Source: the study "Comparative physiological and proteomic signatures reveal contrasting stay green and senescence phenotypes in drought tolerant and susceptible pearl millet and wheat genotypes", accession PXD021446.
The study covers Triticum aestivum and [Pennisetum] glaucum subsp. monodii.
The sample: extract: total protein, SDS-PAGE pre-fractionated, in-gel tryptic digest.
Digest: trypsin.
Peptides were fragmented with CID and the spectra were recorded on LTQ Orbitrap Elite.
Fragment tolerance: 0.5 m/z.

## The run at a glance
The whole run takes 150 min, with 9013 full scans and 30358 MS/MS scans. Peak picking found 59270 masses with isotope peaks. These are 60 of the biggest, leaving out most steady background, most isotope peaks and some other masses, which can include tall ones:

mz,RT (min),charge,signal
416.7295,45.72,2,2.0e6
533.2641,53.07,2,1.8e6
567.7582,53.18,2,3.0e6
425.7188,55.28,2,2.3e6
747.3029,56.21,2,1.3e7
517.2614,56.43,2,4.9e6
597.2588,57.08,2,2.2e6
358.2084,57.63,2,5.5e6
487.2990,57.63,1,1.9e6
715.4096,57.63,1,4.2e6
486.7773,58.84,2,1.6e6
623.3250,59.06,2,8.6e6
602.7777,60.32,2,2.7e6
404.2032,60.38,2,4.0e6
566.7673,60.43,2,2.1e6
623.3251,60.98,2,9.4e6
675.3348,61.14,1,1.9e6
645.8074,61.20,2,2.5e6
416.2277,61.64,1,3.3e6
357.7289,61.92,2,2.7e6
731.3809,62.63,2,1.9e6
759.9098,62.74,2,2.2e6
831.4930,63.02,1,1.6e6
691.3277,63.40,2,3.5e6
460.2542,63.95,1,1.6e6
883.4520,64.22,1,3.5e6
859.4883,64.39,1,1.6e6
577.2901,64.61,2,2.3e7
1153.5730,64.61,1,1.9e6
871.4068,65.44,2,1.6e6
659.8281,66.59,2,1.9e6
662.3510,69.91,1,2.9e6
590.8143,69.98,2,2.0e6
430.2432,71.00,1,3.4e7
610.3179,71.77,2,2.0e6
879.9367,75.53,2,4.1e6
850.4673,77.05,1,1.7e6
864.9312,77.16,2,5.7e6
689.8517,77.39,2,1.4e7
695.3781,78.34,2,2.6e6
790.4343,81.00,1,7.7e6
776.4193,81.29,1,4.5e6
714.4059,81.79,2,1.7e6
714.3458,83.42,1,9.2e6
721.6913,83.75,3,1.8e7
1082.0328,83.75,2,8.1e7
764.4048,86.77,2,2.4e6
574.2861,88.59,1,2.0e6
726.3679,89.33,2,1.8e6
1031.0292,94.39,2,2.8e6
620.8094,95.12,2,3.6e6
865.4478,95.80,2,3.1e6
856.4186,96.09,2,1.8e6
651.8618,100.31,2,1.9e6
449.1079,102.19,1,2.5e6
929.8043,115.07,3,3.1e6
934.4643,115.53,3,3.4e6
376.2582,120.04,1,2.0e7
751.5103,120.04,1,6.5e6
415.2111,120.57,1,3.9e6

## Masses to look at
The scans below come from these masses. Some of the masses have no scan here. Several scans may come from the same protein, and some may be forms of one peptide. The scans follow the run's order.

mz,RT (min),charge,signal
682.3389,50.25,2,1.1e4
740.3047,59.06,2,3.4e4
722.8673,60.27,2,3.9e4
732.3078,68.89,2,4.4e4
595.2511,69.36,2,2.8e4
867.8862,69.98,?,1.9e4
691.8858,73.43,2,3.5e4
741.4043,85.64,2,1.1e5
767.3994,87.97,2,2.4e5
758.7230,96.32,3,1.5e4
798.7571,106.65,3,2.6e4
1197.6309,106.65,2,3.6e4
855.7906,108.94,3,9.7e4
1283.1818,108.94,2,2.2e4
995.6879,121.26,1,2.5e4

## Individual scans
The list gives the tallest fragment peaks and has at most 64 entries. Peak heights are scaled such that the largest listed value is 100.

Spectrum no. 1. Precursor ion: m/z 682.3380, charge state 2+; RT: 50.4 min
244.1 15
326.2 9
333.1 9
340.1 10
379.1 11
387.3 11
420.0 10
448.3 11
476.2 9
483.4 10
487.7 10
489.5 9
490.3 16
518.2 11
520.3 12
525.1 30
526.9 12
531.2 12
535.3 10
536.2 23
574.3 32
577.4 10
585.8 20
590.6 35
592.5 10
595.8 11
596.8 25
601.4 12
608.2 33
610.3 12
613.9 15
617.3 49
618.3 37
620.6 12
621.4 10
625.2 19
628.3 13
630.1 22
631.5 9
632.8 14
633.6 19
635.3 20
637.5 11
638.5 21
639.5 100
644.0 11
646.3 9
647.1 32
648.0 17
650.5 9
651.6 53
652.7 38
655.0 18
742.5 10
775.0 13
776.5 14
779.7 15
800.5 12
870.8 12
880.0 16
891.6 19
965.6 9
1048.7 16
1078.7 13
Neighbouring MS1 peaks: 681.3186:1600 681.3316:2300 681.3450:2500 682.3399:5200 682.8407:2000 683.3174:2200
What it could be: none found

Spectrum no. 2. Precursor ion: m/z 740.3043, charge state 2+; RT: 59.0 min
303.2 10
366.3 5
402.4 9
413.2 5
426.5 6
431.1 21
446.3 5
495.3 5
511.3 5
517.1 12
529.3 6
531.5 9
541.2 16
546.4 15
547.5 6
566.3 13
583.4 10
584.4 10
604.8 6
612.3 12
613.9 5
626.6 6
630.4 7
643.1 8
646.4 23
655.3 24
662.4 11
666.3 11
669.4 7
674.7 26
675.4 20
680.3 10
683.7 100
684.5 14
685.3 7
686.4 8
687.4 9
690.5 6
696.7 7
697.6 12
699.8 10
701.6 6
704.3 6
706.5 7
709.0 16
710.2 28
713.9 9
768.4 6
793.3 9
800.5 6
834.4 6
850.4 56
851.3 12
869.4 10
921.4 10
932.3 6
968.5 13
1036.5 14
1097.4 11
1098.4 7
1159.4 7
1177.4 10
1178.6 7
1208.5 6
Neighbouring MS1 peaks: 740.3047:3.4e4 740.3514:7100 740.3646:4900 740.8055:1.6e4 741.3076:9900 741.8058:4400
What it could be:
#1 (ac)-AGTGDDAGM(ox)DEVQR, 0.99
Protein: isopentenyl-diphosphate Delta-isomerase (CFC21_022971, A0A9R1J8Q3, Triticum aestivum)
Matched peaks: 683.7 = y13 2+, 850.4 = y7, 655.3 = y12 2+, 646.4 = y5, 541.2 = b6-H2O, 1036.5 = y9, 612.3 = b7-H2O, 851.3 = y7 M+1, 303.2 = y2, 1177.4 = b12, 921.4 = y8, 793.3 = y6, 687.4 = b8, 531.5 = y4, 402.4 = y3, 669.4 = b8-H2O, 1178.6 = b12 M+1, 1159.4 = b12-H2O, 630.4 = b7, 834.4 = b9, 1208.5 = y11, 604.8 = y11 2+

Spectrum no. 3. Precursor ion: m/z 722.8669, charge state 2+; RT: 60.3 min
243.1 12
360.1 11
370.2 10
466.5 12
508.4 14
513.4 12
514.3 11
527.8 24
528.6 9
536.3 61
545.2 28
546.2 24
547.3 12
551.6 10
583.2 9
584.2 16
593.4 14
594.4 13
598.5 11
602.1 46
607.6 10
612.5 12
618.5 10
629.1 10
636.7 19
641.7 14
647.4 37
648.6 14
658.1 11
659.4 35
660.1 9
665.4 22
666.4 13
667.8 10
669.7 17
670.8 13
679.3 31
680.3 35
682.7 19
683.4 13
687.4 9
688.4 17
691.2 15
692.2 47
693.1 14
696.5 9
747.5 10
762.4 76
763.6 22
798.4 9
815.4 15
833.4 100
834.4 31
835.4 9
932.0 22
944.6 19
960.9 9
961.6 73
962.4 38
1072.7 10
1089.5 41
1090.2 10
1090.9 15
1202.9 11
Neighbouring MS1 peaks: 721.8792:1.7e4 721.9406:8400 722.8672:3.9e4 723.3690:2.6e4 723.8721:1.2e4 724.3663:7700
What it could be:
#1 ELIQQADTGEGGVK, 0.99
Protein: isopentenyl-diphosphate Delta-isomerase (CFC21_022971, A0A9R1J8Q3, Triticum aestivum)
Matched peaks: 833.4 = y9, 762.4 = y8, 961.6 = y10, 602.1 = y12 2+, 1089.5 = y11, 962.4 = y10 M+1, 647.4 = y7, 834.4 = y9 M+1, 763.6 = y8 M+1, 665.4 = b6-H2O, 584.2 = a5, 815.4 = y9-H2O, 648.6 = y7 M+1, 683.4 = b6, 612.5 = b5, 243.1 = b2, 360.1 = y4, 798.4 = b7

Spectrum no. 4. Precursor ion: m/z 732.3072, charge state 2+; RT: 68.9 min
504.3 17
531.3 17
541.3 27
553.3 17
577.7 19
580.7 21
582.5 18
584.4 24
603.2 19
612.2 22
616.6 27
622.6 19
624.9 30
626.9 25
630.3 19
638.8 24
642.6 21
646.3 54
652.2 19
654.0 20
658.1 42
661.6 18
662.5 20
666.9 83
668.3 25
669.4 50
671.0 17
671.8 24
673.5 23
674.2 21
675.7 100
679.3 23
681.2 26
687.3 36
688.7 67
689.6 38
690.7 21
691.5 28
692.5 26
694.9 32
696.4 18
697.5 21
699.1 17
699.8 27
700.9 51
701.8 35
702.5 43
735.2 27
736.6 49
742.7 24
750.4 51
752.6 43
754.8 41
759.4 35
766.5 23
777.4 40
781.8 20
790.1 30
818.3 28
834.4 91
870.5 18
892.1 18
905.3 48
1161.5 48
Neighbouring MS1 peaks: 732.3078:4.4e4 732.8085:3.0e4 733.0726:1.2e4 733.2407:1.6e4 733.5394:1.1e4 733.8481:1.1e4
Against scan 2, the neutral mass is about 15.99 Da lighter. Recurring here: that scan's b7, b8, y4 and y5. Moved by the same mass: that scan's b9 to 818.3, b12 to 1161.5, y6 to 777.4, y7 to 834.4, y8 to 905.3.
What it could be:
#1 (ac)-AGTGDDAGMDEVQR, 0.99
Protein: isopentenyl-diphosphate Delta-isomerase (CFC21_022971, A0A9R1J8Q3, Triticum aestivum)
Matched peaks: 834.4 = y7, 646.3 = y5, 1161.5 = b12, 905.3 = y8, 777.4 = y6, 687.3 = b8, 818.3 = b9, 541.3 = b6-H2O, 612.2 = b7-H2O, 630.3 = b7, 531.3 = y4

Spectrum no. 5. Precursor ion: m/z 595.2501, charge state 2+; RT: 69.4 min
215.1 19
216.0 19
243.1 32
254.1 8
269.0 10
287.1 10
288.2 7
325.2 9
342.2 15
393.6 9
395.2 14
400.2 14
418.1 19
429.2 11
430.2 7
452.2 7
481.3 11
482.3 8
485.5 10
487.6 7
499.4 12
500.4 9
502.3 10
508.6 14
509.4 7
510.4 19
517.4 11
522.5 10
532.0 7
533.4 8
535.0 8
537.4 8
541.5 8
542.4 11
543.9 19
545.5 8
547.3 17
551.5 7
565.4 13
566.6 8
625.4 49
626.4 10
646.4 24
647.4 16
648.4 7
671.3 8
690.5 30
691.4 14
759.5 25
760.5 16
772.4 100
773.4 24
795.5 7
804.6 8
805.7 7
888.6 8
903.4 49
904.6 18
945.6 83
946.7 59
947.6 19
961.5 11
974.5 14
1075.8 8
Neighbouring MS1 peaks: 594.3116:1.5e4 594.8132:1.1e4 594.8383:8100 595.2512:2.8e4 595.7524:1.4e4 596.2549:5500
What it could be:
#1 SGAAMFDDYGR, 0.99
Protein: FYVE-type domain-containing protein (LOC542816, A0A9R1DDJ3, Triticum aestivum)
Matched peaks: 772.4 = y6, 903.4 = y7, 625.4 = y5, 773.4 = y6 M+1, 216.0 = b3, 215.1 = y2-NH3, 510.4 = y4, 418.1 = b5, 547.3 = b6-H2O, 395.2 = y3, 974.5 = y8, 400.2 = b5-H2O, 565.4 = b6, 287.1 = b4, 626.4 = y5 M+1, 795.5 = b8, 452.2 = y7 2+

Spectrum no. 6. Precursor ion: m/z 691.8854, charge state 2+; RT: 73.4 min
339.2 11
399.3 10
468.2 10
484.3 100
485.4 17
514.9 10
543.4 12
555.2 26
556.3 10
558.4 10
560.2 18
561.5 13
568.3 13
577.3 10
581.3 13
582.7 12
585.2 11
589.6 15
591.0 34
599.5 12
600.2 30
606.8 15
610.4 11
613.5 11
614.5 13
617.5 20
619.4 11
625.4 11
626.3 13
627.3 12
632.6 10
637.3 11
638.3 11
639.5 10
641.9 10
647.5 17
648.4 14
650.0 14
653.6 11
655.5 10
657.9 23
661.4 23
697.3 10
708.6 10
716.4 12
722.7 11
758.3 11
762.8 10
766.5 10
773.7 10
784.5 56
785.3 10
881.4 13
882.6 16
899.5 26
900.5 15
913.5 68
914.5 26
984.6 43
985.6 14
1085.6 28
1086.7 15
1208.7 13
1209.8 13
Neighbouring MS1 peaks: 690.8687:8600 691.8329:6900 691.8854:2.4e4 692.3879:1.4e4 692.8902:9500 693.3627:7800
What it could be:
#1 IALTAEDNAPLVR, 0.99
Protein: FYVE-type domain-containing protein (LOC542816, A0A9R1DDJ3, Triticum aestivum)
Matched peaks: 484.3 = y4, 913.5 = y8, 784.5 = y7, 984.6 = y9, 591.0 = y11-H2O 2+, 600.2 = y11 2+, 1085.6 = y10, 899.5 = b9, 914.5 = y8 M+1, 485.4 = y4 M+1, 900.5 = b9 M+1, 1086.7 = y10 M+1, 985.6 = y9 M+1, 1208.7 = b12, 881.4 = b9-H2O, 581.3 = b6-H2O, 543.4 = y10 2+, 785.3 = y7 M+1, 399.3 = b4

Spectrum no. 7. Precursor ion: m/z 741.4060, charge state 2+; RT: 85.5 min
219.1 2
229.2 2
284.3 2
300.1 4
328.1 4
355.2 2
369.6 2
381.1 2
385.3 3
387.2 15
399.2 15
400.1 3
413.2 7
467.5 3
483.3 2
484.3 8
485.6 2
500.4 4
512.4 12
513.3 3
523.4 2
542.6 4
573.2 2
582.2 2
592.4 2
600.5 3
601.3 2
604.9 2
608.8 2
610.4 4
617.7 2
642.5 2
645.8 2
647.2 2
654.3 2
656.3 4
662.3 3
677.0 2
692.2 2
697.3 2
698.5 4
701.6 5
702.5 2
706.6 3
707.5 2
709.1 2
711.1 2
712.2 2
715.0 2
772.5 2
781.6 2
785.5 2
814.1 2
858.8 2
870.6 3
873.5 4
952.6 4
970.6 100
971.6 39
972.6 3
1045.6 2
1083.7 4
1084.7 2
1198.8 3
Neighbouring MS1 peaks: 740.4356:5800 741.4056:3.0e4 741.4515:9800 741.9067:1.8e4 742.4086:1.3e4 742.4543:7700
What it could be:
#1 VALDIPTATYYVR, 0.99
Protein: High-affinity nitrate transporter (A0A3B6NNY2, Triticum aestivum)
Matched peaks: 970.6 = y8, 971.6 = y8 M+1, 399.2 = b4, 512.4 = b5, 484.3 = a5, 701.6 = y5, 542.6 = y9 2+, 952.6 = y8-H2O, 1083.7 = y9, 873.5 = y7, 1198.8 = y10, 600.5 = y4, 513.3 = b5 M+1, 400.1 = b4 M+1, 1084.7 = y9 M+1, 772.5 = y6, 702.5 = y5 M+1, 1045.6 = b10

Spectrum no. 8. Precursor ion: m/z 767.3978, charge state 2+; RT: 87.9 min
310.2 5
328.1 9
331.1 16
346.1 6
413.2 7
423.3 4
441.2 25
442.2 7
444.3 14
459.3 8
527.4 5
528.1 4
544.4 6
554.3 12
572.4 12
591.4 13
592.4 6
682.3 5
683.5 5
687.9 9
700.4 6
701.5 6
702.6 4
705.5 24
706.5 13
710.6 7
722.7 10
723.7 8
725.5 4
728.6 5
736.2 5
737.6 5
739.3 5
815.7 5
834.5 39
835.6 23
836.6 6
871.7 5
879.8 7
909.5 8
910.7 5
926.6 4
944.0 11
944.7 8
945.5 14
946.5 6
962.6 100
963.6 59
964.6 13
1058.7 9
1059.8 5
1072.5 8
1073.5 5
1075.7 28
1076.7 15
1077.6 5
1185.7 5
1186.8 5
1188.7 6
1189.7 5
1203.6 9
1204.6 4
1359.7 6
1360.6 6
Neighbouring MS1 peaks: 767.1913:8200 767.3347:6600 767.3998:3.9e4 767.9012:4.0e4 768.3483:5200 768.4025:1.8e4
What it could be:
#1 ESELIQENFLGVR, 0.99
Protein: isopentenyl-diphosphate Delta-isomerase (CFC21_022971, A0A9R1J8Q3, Triticum aestivum)
Matched peaks: 962.6 = y8, 963.6 = y8 M+1, 834.5 = y7, 1075.7 = y9, 441.2 = b4-H2O, 705.5 = y6, 835.6 = y7 M+1, 331.1 = y3, 1076.7 = y9 M+1, 945.5 = y8-NH3, 444.3 = y4, 706.5 = y6 M+1, 591.4 = y5, 554.3 = b5-H2O, 572.4 = b5, 1203.6 = b10, 1058.7 = y9-NH3, 328.1 = b3-H2O, 1072.5 = b9-H2O, 459.3 = b4, 442.2 = b4-H2O M+1, 1359.7 = b12, 544.4 = a5, 700.4 = b6, 1360.6 = b12 M+1, 592.4 = y5 M+1, 1188.7 = y10, 346.1 = b3, 946.5 = y8-NH3 M+1, 1059.8 = y9-NH3 M+1, 682.3 = b6-H2O, 1186.8 = b10-NH3, 1189.7 = y10 M+1, 1185.7 = b10-H2O, 926.6 = b8-NH3, 1204.6 = b10 M+1

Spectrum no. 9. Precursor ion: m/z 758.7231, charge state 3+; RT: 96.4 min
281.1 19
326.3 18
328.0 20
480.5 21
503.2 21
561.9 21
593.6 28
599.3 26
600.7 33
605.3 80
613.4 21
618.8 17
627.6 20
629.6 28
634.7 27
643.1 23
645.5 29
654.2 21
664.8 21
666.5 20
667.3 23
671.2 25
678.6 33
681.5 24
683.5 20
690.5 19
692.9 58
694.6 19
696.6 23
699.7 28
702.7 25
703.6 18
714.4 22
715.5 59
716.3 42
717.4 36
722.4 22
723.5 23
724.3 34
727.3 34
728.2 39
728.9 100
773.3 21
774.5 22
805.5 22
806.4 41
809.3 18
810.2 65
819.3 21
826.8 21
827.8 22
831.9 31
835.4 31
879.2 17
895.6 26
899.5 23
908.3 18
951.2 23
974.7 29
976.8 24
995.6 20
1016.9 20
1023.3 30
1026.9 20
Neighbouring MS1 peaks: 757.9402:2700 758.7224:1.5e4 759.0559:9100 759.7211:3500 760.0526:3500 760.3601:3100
What it could be: no peptide assigned

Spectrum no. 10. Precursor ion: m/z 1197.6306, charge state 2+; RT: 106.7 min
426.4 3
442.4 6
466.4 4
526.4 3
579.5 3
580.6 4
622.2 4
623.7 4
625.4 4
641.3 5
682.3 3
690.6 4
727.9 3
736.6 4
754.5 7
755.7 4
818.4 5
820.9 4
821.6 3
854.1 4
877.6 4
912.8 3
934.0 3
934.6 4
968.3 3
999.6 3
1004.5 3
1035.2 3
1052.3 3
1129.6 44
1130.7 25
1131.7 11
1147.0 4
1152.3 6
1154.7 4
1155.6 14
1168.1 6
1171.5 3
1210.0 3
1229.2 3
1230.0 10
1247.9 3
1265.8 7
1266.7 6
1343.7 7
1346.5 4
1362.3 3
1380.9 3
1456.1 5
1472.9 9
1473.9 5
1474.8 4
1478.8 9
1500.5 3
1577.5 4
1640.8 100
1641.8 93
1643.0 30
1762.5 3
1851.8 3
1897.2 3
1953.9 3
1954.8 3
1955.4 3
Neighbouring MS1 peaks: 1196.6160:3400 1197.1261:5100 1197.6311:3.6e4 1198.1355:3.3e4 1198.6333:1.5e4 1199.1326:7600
What it could be:
#1 LLDELGIPAEDVPVDQFTPLGR, 0.99
Protein: isopentenyl-diphosphate Delta-isomerase (CFC21_022971, A0A9R1J8Q3, Triticum aestivum)
Matched peaks: 1640.8 = y15, 1641.8 = y15 M+1, 1129.6 = y10, 1130.7 = y10 M+1, 1472.9 = y13, 1265.8 = b12, 1343.7 = y12, 754.5 = b7, 442.4 = y4, 1266.7 = b12 M+1, 641.3 = b6, 1473.9 = y13 M+1, 818.4 = y7, 755.7 = b7 M+1, 690.6 = y6, 877.6 = y16 2+, 820.9 = y15 2+, 1851.8 = b17, 526.4 = y5-NH3

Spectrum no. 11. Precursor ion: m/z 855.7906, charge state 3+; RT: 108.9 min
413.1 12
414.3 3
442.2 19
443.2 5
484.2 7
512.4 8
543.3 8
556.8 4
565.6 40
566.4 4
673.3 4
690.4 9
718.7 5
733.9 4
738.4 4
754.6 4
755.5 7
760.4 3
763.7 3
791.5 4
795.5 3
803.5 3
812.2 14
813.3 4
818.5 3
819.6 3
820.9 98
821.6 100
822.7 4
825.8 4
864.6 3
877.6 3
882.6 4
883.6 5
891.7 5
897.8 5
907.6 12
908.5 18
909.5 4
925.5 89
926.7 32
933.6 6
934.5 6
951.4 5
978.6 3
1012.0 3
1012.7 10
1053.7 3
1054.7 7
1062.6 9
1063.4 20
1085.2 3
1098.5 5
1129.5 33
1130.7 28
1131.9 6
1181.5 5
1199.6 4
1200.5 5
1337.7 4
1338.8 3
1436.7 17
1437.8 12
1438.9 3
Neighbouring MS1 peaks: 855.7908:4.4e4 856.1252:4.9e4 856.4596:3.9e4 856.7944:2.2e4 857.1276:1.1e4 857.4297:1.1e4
What it could be:
#1 K(carb)LLDELGIPAEDVPVDQFTPLGR, 0.35
Protein: isopentenyl-diphosphate Delta-isomerase (CFC21_022971, A0A9R1J8Q3, Triticum aestivum), if the peptide is right
Matched peaks: 820.9 = y15 2+, 925.5 = b8, 565.6 = y10 2+, 1129.5 = y10, 926.7 = b8 M+1, 1130.7 = y10 M+1, 442.2 = y4, 908.5 = b8-NH3, 1436.7 = b13, 812.2 = b7 or y15-H2O 2+, 1437.8 = b13 M+1, 907.6 = b8-H2O, 690.4 = y6, 1062.6 = b19 2+, 543.3 = y5, 755.5 = b6, 933.6 = y8, 443.2 = y4 M+1, 1337.7 = b12, 673.3 = y6-NH3, 909.5 = b8-NH3 M+1, 738.4 = b6-NH3, 1338.8 = b12 M+1, 1012.0 = b18 2+, 818.5 = y7, 877.6 = y16 2+

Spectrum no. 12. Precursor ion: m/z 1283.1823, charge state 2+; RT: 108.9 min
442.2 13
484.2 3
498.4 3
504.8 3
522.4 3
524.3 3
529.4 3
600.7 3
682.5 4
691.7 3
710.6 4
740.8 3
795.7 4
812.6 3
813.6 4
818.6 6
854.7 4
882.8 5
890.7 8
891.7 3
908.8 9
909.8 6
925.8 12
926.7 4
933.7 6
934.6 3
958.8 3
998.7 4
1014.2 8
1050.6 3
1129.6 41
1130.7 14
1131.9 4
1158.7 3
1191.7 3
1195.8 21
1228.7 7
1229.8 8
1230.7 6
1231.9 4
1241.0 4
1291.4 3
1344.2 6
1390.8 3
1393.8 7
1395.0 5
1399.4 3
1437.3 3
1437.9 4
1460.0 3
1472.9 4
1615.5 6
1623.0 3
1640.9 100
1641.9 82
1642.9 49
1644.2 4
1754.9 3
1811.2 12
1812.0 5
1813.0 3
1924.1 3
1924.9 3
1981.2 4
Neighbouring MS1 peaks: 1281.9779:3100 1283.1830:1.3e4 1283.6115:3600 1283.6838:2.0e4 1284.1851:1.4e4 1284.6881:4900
Against scan 10, this peptide measures about 171.10 Da heavier. The peaks in common include that scan's y4, y7, y10, y13 and y15. Shifted by that mass: scan 10's b6 to 812.6 (b7 here), b7 to 925.8 (b8 here).
What it could be:
#1 K(carb)LLDELGIPAEDVPVDQFTPLGR, 0.90
Protein: isopentenyl-diphosphate Delta-isomerase (CFC21_022971, A0A9R1J8Q3, Triticum aestivum)
Matched peaks: 1640.9 = y15, 1641.9 = y15 M+1, 1129.6 = y10, 1130.7 = y10 M+1, 442.2 = y4, 925.8 = b8, 1811.2 = y17, 908.8 = b8-NH3, 1228.7 = y11, 818.6 = y7, 909.8 = b8-NH3 M+1, 933.7 = y8, 1812.0 = y17 M+1, 1472.9 = y13, 795.7 = b7-NH3, 926.7 = b8 M+1, 812.6 = b7, 934.6 = y8 M+1, 1924.9 = y18 M+1, 1623.0 = y15-H2O, 1924.1 = y18

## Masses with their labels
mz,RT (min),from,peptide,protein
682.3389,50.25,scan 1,not assigned,-
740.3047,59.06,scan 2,(ac)-AGTGDDAGM(ox)DEVQR,isopentenyl-diphosphate Delta-isomerase (A0A9R1J8Q3)
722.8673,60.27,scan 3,ELIQQADTGEGGVK,isopentenyl-diphosphate Delta-isomerase (A0A9R1J8Q3)
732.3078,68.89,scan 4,(ac)-AGTGDDAGMDEVQR,isopentenyl-diphosphate Delta-isomerase (A0A9R1J8Q3)
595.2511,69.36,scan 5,SGAAMFDDYGR,FYVE-type domain-containing protein (A0A9R1DDJ3)
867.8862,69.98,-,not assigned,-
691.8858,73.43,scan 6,IALTAEDNAPLVR,FYVE-type domain-containing protein (A0A9R1DDJ3)
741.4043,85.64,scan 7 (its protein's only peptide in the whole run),VALDIPTATYYVR,High-affinity nitrate transporter (A0A3B6NNY2) (rests on one peptide)
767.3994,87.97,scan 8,ESELIQENFLGVR,isopentenyl-diphosphate Delta-isomerase (A0A9R1J8Q3)
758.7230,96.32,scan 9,not assigned,-
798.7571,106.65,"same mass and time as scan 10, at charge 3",LLDELGIPAEDVPVDQFTPLGR,isopentenyl-diphosphate Delta-isomerase (A0A9R1J8Q3)
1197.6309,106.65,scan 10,LLDELGIPAEDVPVDQFTPLGR,isopentenyl-diphosphate Delta-isomerase (A0A9R1J8Q3)
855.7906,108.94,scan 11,K(carb)LLDELGIPAEDVPVDQFTPLGR (only a guess),"isopentenyl-diphosphate Delta-isomerase (A0A9R1J8Q3), if the peptide is right"
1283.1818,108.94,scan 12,K(carb)LLDELGIPAEDVPVDQFTPLGR,isopentenyl-diphosphate Delta-isomerase (A0A9R1J8Q3)
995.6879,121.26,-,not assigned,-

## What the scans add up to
- Scans 2, 3, 4, 8, 10 and 12: 5 peptides of isopentenyl-diphosphate Delta-isomerase (CFC21_022971, A0A9R1J8Q3, Triticum aestivum). These scans cover residues 2-15, 96-108, 114-136 and 184-197 of its 288 residues. Scan 11 may belong here too.
- Scans 5 and 6: 2 peptides of FYVE-type domain-containing protein (LOC542816, A0A9R1DDJ3, Triticum aestivum). These scans cover residues 159-169 and 393-405 of its 502 residues.